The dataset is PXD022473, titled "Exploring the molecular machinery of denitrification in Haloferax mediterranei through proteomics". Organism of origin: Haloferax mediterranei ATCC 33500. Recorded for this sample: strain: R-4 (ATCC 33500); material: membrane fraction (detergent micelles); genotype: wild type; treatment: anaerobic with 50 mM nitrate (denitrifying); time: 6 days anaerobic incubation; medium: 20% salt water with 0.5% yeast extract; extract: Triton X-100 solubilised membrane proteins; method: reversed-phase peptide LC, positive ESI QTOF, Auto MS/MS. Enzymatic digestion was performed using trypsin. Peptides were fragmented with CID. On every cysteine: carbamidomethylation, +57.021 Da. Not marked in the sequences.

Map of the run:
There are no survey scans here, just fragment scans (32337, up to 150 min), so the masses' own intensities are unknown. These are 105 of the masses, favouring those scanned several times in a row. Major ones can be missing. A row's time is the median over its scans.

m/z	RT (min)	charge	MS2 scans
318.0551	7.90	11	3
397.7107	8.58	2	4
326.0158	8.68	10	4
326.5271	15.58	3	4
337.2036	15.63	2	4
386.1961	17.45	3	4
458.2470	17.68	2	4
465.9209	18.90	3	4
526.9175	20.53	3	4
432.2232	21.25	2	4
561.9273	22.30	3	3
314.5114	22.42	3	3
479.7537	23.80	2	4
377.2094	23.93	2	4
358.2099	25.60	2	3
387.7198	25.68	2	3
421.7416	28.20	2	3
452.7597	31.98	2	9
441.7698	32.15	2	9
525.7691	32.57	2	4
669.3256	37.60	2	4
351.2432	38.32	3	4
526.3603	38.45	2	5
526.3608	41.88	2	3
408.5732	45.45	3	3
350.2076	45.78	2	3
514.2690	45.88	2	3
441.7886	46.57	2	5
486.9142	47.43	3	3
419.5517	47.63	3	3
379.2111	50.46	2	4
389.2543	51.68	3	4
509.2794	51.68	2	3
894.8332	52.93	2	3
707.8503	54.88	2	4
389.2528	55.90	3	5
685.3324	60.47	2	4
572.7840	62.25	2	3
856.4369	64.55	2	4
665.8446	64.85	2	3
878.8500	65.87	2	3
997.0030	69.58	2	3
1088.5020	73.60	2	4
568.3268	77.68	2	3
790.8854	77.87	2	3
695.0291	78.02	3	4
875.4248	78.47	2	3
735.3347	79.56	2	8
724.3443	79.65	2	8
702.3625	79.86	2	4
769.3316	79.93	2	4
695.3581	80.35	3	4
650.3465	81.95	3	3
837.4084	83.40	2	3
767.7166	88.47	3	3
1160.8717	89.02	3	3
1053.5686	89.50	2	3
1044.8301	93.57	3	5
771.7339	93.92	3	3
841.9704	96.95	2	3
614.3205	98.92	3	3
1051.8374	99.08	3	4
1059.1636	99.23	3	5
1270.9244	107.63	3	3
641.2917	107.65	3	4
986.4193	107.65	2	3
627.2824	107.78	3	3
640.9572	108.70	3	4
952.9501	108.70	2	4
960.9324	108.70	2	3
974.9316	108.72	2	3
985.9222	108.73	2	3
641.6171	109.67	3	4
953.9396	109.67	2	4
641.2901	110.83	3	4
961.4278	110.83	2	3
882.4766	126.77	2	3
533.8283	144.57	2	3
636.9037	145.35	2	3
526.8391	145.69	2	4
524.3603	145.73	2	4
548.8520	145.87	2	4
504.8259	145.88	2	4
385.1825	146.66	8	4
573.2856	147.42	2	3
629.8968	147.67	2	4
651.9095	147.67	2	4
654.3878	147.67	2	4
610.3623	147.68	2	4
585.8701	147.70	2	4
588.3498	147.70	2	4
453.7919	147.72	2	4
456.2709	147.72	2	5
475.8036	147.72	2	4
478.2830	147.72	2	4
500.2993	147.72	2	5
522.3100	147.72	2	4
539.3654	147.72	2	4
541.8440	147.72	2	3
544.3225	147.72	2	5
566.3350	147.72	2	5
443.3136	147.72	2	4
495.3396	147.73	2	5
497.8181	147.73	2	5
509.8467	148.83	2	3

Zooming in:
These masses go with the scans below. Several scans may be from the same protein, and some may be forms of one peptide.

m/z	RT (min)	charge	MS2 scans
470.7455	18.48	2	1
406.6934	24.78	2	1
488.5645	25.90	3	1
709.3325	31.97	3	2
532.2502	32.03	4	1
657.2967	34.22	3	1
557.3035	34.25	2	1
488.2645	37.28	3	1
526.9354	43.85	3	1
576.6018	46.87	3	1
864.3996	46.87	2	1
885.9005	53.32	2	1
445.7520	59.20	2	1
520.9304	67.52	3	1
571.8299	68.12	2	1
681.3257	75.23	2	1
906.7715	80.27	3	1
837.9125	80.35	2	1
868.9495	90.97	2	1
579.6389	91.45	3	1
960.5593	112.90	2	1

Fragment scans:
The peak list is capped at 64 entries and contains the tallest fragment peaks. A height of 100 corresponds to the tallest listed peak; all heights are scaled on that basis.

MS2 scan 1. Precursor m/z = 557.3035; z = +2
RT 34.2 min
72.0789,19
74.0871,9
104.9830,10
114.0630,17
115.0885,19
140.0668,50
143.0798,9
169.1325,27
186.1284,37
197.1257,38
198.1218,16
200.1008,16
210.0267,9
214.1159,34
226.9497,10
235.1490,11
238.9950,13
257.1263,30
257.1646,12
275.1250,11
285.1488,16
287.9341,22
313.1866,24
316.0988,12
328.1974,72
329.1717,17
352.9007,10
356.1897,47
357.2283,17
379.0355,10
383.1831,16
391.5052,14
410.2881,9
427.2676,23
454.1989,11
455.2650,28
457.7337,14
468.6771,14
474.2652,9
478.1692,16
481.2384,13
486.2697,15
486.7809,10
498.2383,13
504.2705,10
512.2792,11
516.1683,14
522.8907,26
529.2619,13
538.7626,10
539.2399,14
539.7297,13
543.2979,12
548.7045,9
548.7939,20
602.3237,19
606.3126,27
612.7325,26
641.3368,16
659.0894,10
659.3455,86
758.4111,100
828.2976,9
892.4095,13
Annotation: 474.2652 y4; 602.3237 y6; 659.3455 y7; 758.4111 y8; 486.2697 y11(2+); 143.0798 b2; 200.1008 b3; 257.1263 b4; 356.1897 b5; 455.2650 b6; 512.2792 b7; 641.3368 y7-H2O; 115.0885 a2; 328.1974 a5; 427.2676 a6; 548.7939 precursor-NH3(2+); 214.1159 int(GGV); 313.1866 int(GGVV); 72.0789 imm(V)
Candidate: AAGGVVGGADIAR (near certain, 99%)

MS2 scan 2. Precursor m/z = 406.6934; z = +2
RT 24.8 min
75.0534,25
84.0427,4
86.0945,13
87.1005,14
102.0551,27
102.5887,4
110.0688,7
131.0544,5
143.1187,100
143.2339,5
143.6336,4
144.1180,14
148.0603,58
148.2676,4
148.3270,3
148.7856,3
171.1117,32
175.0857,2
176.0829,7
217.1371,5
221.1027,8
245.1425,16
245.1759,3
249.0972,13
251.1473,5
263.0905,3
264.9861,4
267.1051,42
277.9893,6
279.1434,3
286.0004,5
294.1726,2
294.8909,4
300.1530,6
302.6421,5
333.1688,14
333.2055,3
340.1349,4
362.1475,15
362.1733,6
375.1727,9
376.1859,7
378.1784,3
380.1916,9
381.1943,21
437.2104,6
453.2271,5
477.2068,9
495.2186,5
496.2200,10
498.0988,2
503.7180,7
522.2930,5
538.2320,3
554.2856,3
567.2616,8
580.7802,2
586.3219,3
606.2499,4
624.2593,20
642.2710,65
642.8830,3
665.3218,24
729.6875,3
Annotation: 148.0603 y1; 263.0905 y2; 642.2710 y5; 378.1784 y6(2+); 171.1117 b2; 300.1530 b3; 437.2104 b4; 665.3218 b6; 333.1688 b6(2+); 495.2186 y4-H2O; 624.2593 y5-H2O; 143.1187 a2; 249.0972 int(EH-H2O); 251.1473 int(HL); 267.1051 int(EH); 380.1916 int(IEH); 84.0427 imm(E-H2O); 86.0945 imm(L/I); 102.0551 imm(E); 110.0688 imm(H)
Candidate: GIEHLDE (likely, 80%); alternatively GLEHLDE (long shot, 20%)
I/L variants: identical fragment masses.

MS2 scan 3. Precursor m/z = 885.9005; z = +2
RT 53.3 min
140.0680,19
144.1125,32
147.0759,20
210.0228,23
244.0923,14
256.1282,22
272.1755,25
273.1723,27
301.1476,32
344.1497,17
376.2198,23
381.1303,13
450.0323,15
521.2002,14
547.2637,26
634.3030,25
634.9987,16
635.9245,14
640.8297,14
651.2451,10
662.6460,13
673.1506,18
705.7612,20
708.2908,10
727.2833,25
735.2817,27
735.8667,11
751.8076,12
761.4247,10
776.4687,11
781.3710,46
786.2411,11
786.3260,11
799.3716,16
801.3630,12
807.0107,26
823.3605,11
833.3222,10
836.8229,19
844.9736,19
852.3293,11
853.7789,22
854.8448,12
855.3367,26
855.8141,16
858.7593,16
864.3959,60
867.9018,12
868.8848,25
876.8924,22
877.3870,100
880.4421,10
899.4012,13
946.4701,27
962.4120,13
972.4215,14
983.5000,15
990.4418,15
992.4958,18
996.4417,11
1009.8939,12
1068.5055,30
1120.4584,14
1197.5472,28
Annotation: 272.1755 y2; 547.2637 y5; 634.3030 y6; 781.3710 y7; 880.4421 y8; 1068.5055 y10; 1197.5472 y11; 301.1476 b2; 990.4418 b9; 786.3260 b7-H2O; 972.4215 b9-H2O; 1120.4584 b10-NH3; 144.1125 a1; 876.8924 precursor-H2O(2+); 877.3870 precursor-NH3(2+)
Candidate: K(carb)EDGTETSVFSGSMPR (very likely, 85%)

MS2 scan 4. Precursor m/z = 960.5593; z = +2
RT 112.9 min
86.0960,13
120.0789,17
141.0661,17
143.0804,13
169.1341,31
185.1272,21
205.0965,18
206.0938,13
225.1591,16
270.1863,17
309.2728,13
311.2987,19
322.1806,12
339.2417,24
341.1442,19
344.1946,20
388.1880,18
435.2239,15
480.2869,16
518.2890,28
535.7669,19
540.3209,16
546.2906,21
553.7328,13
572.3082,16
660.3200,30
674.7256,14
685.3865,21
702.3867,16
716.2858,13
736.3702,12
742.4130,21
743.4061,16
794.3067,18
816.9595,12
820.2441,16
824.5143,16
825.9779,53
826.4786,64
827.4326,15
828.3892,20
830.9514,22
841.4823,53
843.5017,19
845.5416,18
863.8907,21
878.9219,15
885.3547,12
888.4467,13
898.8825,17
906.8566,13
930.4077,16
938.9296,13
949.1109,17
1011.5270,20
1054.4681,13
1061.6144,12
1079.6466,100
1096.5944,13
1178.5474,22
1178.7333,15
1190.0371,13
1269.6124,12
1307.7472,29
Annotation: 824.5143 y8; 1079.6466 y11; 540.3209 y11(2+); 1178.7333 y12; 1307.7472 y13; 825.9779 y16(2+); 270.1863 b3; 742.4130 b7; 841.4823 b8; 1096.5944 b11; 1061.6144 y11-H2O; 816.9595 y16-H2O(2+); 344.1946 int(PVF); 572.3082 int(PVFEV); 86.0960 imm(L/I); 120.0789 imm(F); 826.4786 y16(2+)+i
Candidate: LGVPVFEVPTGPPSLLGLK (very likely, 90%)

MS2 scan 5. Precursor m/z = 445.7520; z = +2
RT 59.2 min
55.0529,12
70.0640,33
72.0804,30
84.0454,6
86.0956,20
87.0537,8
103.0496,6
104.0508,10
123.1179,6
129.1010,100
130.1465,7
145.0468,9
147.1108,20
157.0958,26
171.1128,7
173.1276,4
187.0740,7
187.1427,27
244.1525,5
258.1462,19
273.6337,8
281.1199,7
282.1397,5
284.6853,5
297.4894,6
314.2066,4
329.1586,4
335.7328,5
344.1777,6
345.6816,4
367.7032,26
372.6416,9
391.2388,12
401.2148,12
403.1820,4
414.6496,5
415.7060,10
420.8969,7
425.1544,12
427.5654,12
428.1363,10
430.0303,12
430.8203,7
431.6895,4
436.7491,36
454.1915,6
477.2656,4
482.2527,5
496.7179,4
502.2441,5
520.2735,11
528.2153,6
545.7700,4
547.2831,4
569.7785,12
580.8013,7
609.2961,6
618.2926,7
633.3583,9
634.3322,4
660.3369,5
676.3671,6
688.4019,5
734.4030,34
Annotation: 147.1108 y1; 391.2388 y3; 520.2735 y4; 633.3583 y5; 734.4030 y6; 367.7032 y6(2+); 157.0958 b2; 258.1462 b3; 482.2527 b5-H2O; 129.1010 a2; 436.7491 precursor-H2O(2+); 314.2066 int(VTL); 344.1777 int(TLE); 70.0640 imm(P); 72.0804 imm(V); 86.0956 imm(L/I)
Candidate: GVTLEFPK (near certain, 99%)

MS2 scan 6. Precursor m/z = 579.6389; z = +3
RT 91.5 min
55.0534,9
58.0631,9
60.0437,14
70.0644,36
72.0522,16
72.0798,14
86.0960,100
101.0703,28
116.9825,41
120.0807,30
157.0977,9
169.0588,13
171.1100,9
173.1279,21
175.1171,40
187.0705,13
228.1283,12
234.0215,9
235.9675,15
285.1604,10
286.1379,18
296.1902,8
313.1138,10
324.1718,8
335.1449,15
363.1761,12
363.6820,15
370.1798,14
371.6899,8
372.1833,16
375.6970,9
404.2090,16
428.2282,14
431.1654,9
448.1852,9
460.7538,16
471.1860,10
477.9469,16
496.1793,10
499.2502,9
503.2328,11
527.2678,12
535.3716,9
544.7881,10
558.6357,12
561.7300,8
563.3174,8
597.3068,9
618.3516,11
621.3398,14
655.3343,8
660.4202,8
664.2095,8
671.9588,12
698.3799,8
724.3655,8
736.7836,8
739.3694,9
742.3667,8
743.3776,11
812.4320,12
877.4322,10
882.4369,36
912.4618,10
Annotation: 175.1171 y1; 882.4369 y8; 499.2502 y14(3+); 655.3343 b6; 742.3667 b7; 912.4618 b9; 375.6970 y6-H2O(2+); 404.2090 y7-H2O(2+); 739.3694 y14-H2O(2+); 286.1379 int(EGV); 372.1833 int(GVQS); 60.0437 imm(S); 72.0798 imm(V); 86.0960 imm(L/I); 101.0703 imm(Q); 120.0807 imm(F)
Candidate: IQEGVQSLGGFGEIFR (very likely, 90%)

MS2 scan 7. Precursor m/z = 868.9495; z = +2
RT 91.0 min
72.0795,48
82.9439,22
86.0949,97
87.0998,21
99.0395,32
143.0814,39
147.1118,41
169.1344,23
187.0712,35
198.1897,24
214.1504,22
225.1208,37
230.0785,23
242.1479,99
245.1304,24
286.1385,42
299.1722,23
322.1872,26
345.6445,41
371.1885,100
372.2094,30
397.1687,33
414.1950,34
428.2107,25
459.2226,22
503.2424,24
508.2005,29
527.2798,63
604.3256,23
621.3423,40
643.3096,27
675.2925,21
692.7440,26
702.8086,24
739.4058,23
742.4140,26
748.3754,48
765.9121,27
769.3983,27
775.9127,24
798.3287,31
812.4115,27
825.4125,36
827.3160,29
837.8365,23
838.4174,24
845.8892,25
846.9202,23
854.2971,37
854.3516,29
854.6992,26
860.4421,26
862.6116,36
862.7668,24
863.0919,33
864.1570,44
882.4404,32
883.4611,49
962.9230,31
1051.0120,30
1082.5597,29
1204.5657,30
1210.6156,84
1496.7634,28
Annotation: 322.1872 y2; 621.3423 y5; 825.4125 y7; 882.4404 y8; 1082.5597 y10; 1210.6156 y11; 748.3754 y14(2+); 812.4115 y15(2+); 242.1479 b2; 371.1885 b3; 428.2107 b4; 527.2798 b5; 225.1208 b2-NH3; 838.4174 b8-NH3; 214.1504 a2; 860.4421 precursor-NH3(2+); 286.1385 int(EGV); 414.1950 int(QEGV); 72.0795 imm(V); 86.0949 imm(L/I); 87.0998 imm(L/I)+i
Candidate: IQEGVQSLGGFGEIFR (near certain, 99%)

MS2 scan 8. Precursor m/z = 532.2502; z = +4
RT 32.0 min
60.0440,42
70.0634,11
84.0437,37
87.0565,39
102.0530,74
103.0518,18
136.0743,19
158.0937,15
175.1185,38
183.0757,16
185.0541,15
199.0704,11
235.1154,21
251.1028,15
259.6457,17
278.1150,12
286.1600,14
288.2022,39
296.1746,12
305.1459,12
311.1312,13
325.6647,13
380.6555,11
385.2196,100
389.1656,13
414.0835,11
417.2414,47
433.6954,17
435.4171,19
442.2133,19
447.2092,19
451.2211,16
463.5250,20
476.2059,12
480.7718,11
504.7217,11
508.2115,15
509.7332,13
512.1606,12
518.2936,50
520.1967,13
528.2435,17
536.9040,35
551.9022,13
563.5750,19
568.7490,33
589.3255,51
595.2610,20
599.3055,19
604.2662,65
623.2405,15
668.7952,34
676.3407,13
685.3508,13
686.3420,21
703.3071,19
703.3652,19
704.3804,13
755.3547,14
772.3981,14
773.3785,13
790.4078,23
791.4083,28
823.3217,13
Annotation: 175.1185 y1; 288.2022 y2; 417.2414 y3; 518.2936 y4; 259.6457 y4(2+); 589.3255 y5; 703.3652 y6; 790.4078 y7; 385.2196 b3; 676.3407 b6; 568.7490 b10(2+); 604.2662 b11(2+); 668.7952 b12(2+); 536.9040 b15(3+); 158.0937 y1-NH3; 286.1600 y5-H2O(2+); 685.3508 y6-H2O; 686.3420 y6-NH3; 772.3981 y7-H2O; 773.3785 y7-NH3; 451.2211 y8-H2O(2+); 595.2610 b11-H2O(2+); 703.3071 b13-H2O(2+); 508.2115 int(PHGSE); 623.2405 int(PHGSED); 60.0440 imm(S); 70.0634 imm(P); 84.0437 imm(E-H2O); 87.0565 imm(N); 102.0530 imm(E)
Candidate: RLDPHGSEDEAESNATEIR (near certain, 99%)

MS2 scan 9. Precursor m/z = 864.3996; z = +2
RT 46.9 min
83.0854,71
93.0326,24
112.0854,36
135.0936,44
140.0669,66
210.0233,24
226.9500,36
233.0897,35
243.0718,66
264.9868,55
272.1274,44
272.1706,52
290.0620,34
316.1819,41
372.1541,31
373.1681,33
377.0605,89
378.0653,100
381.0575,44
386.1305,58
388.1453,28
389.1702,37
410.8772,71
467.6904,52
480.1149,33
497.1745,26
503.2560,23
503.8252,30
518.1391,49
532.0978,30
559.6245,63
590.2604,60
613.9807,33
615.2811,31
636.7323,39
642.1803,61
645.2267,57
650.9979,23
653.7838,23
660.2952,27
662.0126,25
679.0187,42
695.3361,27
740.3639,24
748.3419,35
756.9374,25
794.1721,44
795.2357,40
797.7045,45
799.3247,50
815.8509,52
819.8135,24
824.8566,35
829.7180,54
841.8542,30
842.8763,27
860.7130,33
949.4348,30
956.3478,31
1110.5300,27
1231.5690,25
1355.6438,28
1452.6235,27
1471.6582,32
Annotation: 272.1706 y2; 1355.6438 y13; 373.1681 b3; 660.2952 b6; 1452.6235 y14-H2O; 112.0854 imm(R-NH3)
Candidate: KEDGTETSVFSGSMPR (toss-up, 60%)

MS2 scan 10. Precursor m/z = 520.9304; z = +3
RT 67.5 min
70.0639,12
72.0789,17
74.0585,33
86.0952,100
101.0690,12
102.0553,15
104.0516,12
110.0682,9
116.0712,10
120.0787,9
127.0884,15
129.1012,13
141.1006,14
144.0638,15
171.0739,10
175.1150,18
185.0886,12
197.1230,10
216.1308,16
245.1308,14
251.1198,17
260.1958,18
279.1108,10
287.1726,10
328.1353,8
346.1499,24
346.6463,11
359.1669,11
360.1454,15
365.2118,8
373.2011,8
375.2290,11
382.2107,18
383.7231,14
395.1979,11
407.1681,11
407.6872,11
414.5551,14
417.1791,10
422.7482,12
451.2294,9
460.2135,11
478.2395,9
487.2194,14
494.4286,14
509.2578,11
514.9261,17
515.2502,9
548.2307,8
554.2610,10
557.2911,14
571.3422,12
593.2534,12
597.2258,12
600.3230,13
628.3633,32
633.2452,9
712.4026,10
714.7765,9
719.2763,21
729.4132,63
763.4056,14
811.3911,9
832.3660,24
Annotation: 260.1958 y2; 571.3422 y5; 628.3633 y6; 729.4132 y7; 365.2118 y7(2+); 719.2763 b6; 360.1454 b6(2+); 832.3660 b7; 129.1012 y1-H2O; 407.6872 b7-H2O(2+); 514.9261 precursor-H2O(3+); 515.2502 precursor-NH3(3+); 70.0639 imm(P); 72.0789 imm(V); 74.0585 imm(T); 86.0952 imm(L/I); 104.0516 imm(M); 120.0787 imm(F)
Candidate: DTSHMFITGPDVIK (very likely, 90%)

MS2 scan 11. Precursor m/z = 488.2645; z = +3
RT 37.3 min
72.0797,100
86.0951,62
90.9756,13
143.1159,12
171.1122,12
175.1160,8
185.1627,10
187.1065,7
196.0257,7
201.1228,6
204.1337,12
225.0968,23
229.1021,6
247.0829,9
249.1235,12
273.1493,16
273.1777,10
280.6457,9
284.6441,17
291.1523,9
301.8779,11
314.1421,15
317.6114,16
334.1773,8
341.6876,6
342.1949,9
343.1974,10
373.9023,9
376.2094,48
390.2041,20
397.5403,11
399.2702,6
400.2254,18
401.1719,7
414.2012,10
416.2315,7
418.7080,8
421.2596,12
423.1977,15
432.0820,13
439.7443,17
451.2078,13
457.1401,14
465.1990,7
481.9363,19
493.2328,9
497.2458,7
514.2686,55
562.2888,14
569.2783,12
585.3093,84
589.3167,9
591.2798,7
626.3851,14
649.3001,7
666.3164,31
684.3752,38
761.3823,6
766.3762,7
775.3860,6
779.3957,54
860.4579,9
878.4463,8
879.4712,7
Annotation: 175.1160 y1; 400.2254 y3; 514.2686 y4; 585.3093 y5; 684.3752 y6; 589.3167 y11(2+); 423.1977 b4; 666.3164 b7; 779.3957 b8; 390.2041 b8(2+); 439.7443 b9(2+); 497.2458 y4-NH3; 249.1235 y4-NH3(2+); 284.6441 y5-NH3(2+); 334.1773 y6-NH3(2+); 591.2798 b6-H2O; 761.3823 b8-H2O; 860.4579 b9-H2O; 201.1228 a2; 143.1159 int(GI-CO); 171.1122 int(GI); 187.1065 int(SV); 225.0968 int(HS); 314.1421 int(ANQ); 72.0797 imm(V); 86.0951 imm(L/I)
Candidate: LDGHSVGIVANQPR (near certain, 99%)

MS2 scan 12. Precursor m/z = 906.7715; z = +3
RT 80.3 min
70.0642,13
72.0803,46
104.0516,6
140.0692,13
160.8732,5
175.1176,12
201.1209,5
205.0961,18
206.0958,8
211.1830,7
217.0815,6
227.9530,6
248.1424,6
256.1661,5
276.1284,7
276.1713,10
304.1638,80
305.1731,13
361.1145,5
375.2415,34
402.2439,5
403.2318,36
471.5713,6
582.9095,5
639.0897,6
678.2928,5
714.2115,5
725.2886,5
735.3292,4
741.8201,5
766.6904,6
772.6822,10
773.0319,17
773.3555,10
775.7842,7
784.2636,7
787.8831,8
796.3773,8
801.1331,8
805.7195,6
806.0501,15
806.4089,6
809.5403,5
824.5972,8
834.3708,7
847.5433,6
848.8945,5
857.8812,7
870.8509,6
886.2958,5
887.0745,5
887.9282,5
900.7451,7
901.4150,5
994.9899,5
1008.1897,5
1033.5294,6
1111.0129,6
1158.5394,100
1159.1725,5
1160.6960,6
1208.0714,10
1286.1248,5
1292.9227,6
Annotation: 175.1176 y1; 402.2439 y3; 806.4089 y6; 1033.5294 y9; 994.9899 y17(2+); 1158.5394 y20(2+); 1208.0714 y21(2+); 805.7195 y21(3+); 1286.1248 y23(2+); 205.0961 b2; 304.1638 b3; 403.2318 b4; 834.3708 b15-H2O(2+); 276.1713 a3; 217.0815 int(TD); 256.1661 int(GVV); 70.0642 imm(P); 72.0803 imm(V); 806.0501 y21(3+)+i
Candidate: FGVVPDDELRPTDEDGAVQFENLR (very likely, 90%)

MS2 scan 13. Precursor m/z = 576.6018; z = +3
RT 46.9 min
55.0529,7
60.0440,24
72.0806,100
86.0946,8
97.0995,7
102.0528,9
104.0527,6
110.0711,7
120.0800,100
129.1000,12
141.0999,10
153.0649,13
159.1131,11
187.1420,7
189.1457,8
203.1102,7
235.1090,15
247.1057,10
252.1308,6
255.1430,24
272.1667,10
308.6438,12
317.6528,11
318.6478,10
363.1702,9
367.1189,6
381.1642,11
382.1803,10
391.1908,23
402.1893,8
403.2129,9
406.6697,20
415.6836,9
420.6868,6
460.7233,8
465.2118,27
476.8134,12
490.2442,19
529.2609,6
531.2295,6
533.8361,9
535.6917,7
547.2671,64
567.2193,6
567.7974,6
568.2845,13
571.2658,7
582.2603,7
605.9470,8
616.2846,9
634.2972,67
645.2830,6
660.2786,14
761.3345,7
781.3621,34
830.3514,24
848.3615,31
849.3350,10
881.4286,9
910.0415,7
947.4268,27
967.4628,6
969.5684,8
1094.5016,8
Against scan 3, the neutral mass is about 43.00 Da lighter. Shared peaks include that scan's y5, y6 and y7. Moved by the same mass: that scan's b9 to 947.4268.
Annotation: 272.1667 y2; 403.2129 y3; 490.2442 y4; 547.2671 y5; 634.2972 y6; 317.6528 y6(2+); 781.3621 y7; 391.1908 y7(2+); 967.4628 y9; 660.2786 b6; 761.3345 b7; 381.1642 b7(2+); 848.3615 b8; 947.4268 b9; 1094.5016 b10; 255.1430 y2-NH3; 529.2609 y5-H2O; 616.2846 y6-H2O; 308.6438 y6-H2O(2+); 382.1803 y7-H2O(2+); 830.3514 b8-H2O; 415.6836 b8-H2O(2+); 465.2118 b9-H2O(2+); 582.2603 b11-H2O(2+); 235.1090 int(FS); 60.0440 imm(S); 72.0806 imm(V); 104.0527 imm(M); 120.0800 imm(F)
Candidate: KEDGTETSVFSGSMPR (near certain, 99%)

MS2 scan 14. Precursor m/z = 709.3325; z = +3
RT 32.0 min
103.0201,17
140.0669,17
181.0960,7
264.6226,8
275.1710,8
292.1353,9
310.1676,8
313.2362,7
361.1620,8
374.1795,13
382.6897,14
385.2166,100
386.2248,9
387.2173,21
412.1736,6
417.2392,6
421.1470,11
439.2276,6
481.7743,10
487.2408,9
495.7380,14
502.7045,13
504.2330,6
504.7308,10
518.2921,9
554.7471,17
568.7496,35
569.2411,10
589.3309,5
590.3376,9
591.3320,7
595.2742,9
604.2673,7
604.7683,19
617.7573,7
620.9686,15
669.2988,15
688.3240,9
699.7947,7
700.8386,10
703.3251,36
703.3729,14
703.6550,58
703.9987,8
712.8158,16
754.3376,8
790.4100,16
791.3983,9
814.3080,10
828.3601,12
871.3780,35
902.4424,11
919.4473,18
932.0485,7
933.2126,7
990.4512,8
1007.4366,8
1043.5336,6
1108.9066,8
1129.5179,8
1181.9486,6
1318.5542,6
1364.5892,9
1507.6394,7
The same neutral mass as scan 8, at another charge and at about the same time. Recurring here: scan 8's b3, b10(2+), b11(2+), y3, y4, y5, y6 and y7.
Annotation: 417.2392 y3; 518.2921 y4; 589.3309 y5; 703.3729 y6; 790.4100 y7; 919.4473 y8; 495.7380 y9(2+); 1507.6394 y14; 754.3376 y14(2+); 871.3780 y16(2+); 385.2166 b3; 310.1676 b5(2+); 1007.4366 b9; 504.2330 b9(2+); 568.7496 b10(2+); 604.2673 b11(2+); 487.2408 y9-NH3(2+); 595.2742 b11-H2O(2+); 1318.5542 b12-H2O; 703.3251 precursor-H2O(3+); 703.6550 precursor-NH3(3+)
Candidate: RLDPHGSEDEAESNATEIR (near certain, 99%)

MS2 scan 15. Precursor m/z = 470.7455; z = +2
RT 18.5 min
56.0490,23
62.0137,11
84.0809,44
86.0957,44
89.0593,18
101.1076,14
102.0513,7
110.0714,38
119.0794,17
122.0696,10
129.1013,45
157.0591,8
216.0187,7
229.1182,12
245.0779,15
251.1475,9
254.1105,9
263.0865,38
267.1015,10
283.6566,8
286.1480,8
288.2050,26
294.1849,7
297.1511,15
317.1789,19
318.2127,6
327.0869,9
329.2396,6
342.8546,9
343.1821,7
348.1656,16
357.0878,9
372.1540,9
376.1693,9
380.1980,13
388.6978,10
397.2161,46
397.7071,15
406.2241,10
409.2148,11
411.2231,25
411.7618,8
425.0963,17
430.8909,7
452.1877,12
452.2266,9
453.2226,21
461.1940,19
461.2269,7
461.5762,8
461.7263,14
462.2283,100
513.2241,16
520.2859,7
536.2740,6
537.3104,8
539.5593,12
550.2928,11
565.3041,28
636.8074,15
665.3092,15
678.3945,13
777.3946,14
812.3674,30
Annotation: 263.0865 y2; 376.1693 y3; 513.2241 y4; 812.3674 y7; 565.3041 b5; 678.3945 b6; 397.2161 b7(2+); 245.0779 y2-H2O; 411.2231 b4-NH3; 388.6978 b7-NH3(2+); 101.1076 a1; 537.3104 a5; 461.7263 precursor-H2O(2+); 462.2283 precursor-NH3(2+); 229.1182 int(LD); 251.1475 int(HL); 84.0809 imm(K-NH3); 86.0957 imm(L/I); 110.0714 imm(H)
Candidate: KGIEHLDE (likely, 75%); alternatively KGLEHLDE (long shot, 15%)
I/L variants: identical fragment masses.

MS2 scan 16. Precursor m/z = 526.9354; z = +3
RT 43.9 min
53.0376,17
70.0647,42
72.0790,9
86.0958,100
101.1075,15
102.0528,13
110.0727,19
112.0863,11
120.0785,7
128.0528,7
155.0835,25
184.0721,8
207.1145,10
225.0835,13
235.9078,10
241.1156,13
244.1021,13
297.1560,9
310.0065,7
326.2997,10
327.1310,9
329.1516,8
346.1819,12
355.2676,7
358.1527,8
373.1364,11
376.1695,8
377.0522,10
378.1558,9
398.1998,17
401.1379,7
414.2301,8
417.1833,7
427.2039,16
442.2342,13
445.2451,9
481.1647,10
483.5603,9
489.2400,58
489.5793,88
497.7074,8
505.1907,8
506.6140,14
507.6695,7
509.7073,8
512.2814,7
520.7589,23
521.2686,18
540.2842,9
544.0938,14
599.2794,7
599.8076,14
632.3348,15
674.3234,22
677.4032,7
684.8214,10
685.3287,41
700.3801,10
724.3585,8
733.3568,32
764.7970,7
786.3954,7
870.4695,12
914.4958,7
Annotation: 520.7589 y10(2+); 684.8214 y14(2+); 733.3568 y15(2+); 489.2400 y15(3+); 674.3234 b14(2+); 329.1516 y3-H2O; 724.3585 y15-H2O(2+); 521.2686 precursor-NH3(3+); 327.1310 int(PGDG); 70.0647 imm(P); 72.0790 imm(V); 86.0958 imm(L/I); 110.0727 imm(H); 112.0863 imm(R-NH3); 489.5793 y15(3+)+i
Candidate: LPGDGVITGHGEVDGR (very likely, 90%)

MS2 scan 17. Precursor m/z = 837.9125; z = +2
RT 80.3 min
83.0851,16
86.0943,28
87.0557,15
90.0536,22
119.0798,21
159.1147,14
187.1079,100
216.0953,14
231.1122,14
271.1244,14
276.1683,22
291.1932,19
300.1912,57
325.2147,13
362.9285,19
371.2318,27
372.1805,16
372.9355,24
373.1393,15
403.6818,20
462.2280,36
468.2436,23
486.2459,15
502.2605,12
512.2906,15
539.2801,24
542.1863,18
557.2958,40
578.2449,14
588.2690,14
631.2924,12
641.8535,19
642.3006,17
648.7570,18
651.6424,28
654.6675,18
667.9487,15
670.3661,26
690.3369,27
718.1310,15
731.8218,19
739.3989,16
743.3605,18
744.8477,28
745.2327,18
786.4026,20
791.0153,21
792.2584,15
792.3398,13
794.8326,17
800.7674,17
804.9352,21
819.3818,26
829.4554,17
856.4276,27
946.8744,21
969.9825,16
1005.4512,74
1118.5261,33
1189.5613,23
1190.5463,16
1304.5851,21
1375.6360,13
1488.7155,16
Annotation: 276.1683 y2; 462.2280 y4; 690.3369 y6; 819.3818 y7; 1005.4512 y9; 1118.5261 y10; 1189.5613 y11; 1304.5851 y12; 1375.6360 y13; 1488.7155 y14; 744.8477 y14(2+); 187.1079 b2; 300.1912 b3; 371.2318 b4; 557.2958 b6; 670.3661 b7; 856.4276 b9; 468.2436 b5-H2O; 539.2801 b6-H2O; 159.1147 a2; 86.0943 imm(L/I)
Candidate: SVLADAIDAELDGETR (near certain, 99%)

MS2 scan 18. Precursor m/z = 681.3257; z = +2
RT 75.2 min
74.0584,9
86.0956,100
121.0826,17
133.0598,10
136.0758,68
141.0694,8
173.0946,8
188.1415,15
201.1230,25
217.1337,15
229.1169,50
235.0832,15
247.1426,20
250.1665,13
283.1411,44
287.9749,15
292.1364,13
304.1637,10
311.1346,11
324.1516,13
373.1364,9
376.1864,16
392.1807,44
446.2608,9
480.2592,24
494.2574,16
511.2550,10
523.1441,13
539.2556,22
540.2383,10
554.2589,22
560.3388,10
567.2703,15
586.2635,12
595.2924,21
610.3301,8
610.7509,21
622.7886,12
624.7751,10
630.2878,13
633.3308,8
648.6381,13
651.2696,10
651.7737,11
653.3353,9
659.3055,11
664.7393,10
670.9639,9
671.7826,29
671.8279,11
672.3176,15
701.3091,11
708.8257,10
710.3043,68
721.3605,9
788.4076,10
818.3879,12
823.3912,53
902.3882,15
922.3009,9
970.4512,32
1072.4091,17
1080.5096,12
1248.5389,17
Annotation: 480.2592 y4; 595.2924 y5; 710.3043 y6; 823.3912 y7; 970.4512 y8; 567.2703 y9(2+); 1248.5389 y10; 624.7751 y10(2+); 229.1169 b2; 392.1807 b3; 539.2556 b4; 201.1230 a2; 511.2550 a4; 672.3176 precursor-H2O(2+); 376.1864 int(FLD); 74.0584 imm(T); 86.0956 imm(L/I); 136.0758 imm(Y)
Candidate: IDYFLDDGTFR (near certain, 99%)

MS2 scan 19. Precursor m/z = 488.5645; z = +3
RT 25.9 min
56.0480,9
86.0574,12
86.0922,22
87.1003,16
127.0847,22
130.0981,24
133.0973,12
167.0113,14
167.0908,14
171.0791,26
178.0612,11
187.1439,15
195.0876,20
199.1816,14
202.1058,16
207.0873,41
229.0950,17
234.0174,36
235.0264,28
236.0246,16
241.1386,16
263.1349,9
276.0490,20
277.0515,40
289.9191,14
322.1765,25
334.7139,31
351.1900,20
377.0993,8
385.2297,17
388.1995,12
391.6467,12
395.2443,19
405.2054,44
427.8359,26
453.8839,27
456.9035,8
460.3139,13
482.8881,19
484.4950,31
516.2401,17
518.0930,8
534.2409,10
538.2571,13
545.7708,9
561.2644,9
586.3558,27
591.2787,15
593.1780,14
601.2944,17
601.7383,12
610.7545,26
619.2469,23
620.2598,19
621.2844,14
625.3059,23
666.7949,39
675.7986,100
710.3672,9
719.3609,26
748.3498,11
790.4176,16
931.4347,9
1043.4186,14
Annotation: 405.2054 y3; 534.2409 y4; 621.2844 y5; 1043.4186 y9; 619.2469 y11(2+); 675.7986 y12(2+); 516.2401 y4-H2O; 610.7545 y11-NH3(2+); 666.7949 y12-H2O(2+); 710.3672 b7-H2O; 199.1816 a2; 482.8881 precursor-NH3(3+)
Candidate: LLGHSYGDSETER (very likely, 90%)

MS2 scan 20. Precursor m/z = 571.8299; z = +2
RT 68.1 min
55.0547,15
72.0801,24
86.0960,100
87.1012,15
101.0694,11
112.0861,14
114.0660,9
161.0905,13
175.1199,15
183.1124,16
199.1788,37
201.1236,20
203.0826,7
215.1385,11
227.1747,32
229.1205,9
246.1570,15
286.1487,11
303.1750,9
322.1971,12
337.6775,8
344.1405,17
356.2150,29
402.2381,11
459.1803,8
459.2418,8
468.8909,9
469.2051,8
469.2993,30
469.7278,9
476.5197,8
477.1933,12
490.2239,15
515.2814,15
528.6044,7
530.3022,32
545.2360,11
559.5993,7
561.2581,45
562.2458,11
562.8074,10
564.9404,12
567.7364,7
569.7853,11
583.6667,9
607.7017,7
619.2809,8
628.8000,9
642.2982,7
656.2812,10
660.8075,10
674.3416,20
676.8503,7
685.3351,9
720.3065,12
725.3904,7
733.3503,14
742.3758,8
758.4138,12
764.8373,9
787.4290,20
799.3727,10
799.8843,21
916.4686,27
Annotation: 175.1199 y1; 246.1570 y2; 490.2239 y4; 561.2581 y5; 674.3416 y6; 337.6775 y6(2+); 787.4290 y7; 916.4686 y8; 515.2814 y9(2+); 227.1747 b2; 356.2150 b3; 469.2993 b4; 199.1788 a2; 86.0960 imm(L/I); 112.0861 imm(R-NH3)
Candidate: ILELLAEDAR (very likely, 90%)

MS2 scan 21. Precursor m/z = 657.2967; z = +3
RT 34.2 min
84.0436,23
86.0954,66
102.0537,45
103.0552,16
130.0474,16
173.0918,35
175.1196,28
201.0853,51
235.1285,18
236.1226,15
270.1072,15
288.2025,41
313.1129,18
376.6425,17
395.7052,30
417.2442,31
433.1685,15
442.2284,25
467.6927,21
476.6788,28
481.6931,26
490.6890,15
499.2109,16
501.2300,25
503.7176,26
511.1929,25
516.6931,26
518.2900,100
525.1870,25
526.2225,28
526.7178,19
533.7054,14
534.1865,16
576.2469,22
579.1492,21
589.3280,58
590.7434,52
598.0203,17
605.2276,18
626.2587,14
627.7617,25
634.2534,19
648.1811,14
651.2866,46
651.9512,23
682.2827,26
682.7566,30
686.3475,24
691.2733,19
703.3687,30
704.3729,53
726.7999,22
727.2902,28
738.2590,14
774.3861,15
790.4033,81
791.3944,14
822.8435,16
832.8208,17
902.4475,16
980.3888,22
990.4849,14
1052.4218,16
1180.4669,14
Compared with scan 8, the neutral mass is about 156.10 Da lighter. Shared peaks include that scan's y1, y2, y3, y4, y5, y6 and y7. Moved by the same mass, divided by the ion's charge: scan 8's b11(2+) to 526.2225 (b10(2+) here), b12(2+) to 590.7434 (b11(2+) here).
Annotation: 175.1196 y1; 288.2025 y2; 417.2442 y3; 518.2900 y4; 589.3280 y5; 703.3687 y6; 790.4033 y7; 395.7052 y7(2+); 990.4849 y9; 822.8435 y15(2+); 980.3888 b9; 526.2225 b10(2+); 1180.4669 b11; 590.7434 b11(2+); 634.2534 b12(2+); 691.2733 b13(2+); 726.7999 b14(2+); 686.3475 y6-NH3; 481.6931 b9-H2O(2+); 682.2827 b13-H2O(2+); 682.7566 b13-NH3(2+); 832.8208 b16-H2O(2+); 651.2866 precursor-H2O(3+); 173.0918 int(AT); 201.0853 int(EA); 84.0436 imm(E-H2O); 86.0954 imm(L/I); 102.0537 imm(E)
Candidate: LDPHGSEDEAESNATEIR (near certain, 99%)

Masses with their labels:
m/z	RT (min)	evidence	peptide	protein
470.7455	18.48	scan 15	KGIEHLDE (I or L uncertain)	Chromosomal protein MC1 (I3R8N8)
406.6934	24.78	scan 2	GIEHLDE (I or L uncertain)	Chromosomal protein MC1 (I3R8N8)
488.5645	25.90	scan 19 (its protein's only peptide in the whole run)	LLGHSYGDSETER	Uncharacterized protein (I3R1J3) (rests on one peptide)
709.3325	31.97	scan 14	RLDPHGSEDEAESNATEIR	Chromosomal protein MC1 (I3R8N8)
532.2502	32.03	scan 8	RLDPHGSEDEAESNATEIR	Chromosomal protein MC1 (I3R8N8)
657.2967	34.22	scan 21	LDPHGSEDEAESNATEIR	Chromosomal protein MC1 (I3R8N8)
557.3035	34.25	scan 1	AAGGVVGGADIAR	glpB
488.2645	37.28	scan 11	LDGHSVGIVANQPR	pccB
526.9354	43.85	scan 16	LPGDGVITGHGEVDGR	pccB
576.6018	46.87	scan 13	KEDGTETSVFSGSMPR	Chromosomal protein MC1 (I3R8N8)
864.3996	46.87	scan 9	KEDGTETSVFSGSMPR (uncertain)	Chromosomal protein MC1 (I3R8N8), if the peptide is right
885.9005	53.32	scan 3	K(carb)EDGTETSVFSGSMPR	Chromosomal protein MC1 (I3R8N8)
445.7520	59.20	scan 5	GVTLEFPK	glpB
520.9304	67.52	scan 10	DTSHMFITGPDVIK	pccB
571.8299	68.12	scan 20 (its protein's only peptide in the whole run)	ILELLAEDAR	lrp (rests on one peptide)
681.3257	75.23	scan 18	IDYFLDDGTFR	pccB
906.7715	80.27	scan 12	FGVVPDDELRPTDEDGAVQFENLR	glpB
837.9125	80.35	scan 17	SVLADAIDAELDGETR	glpB
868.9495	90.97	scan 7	IQEGVQSLGGFGEIFR	pccB
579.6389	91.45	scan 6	IQEGVQSLGGFGEIFR	pccB
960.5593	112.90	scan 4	LGVPVFEVPTGPPSLLGLK	glpB

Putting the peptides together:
- Scans 1, 4, 5, 12 and 17: 5 peptides of Glycerol-3-phosphate dehydrogenase (glpB, I3R4Z6). These scans cover residues 168-175, 203-218, 241-259 and 361-397 of its 422 residues.
- Scans 2, 3, 8, 13, 14, 15 and 21: 5 peptides of Chromosomal protein MC1 (HFX_2934, I3R8N8). These scans cover residues 14-29, 38-56 and 97-104 of its 104 residues. Scan 9 may belong here too.
- Scans 6, 7, 10, 11, 16 and 18: 5 peptides of Propionyl-CoA carboxylase, carboxyltransferase subunit (pccB, I3R7F1). These scans cover residues 41-51, 71-86, 135-150, 188-201 and 316-329 of its 516 residues.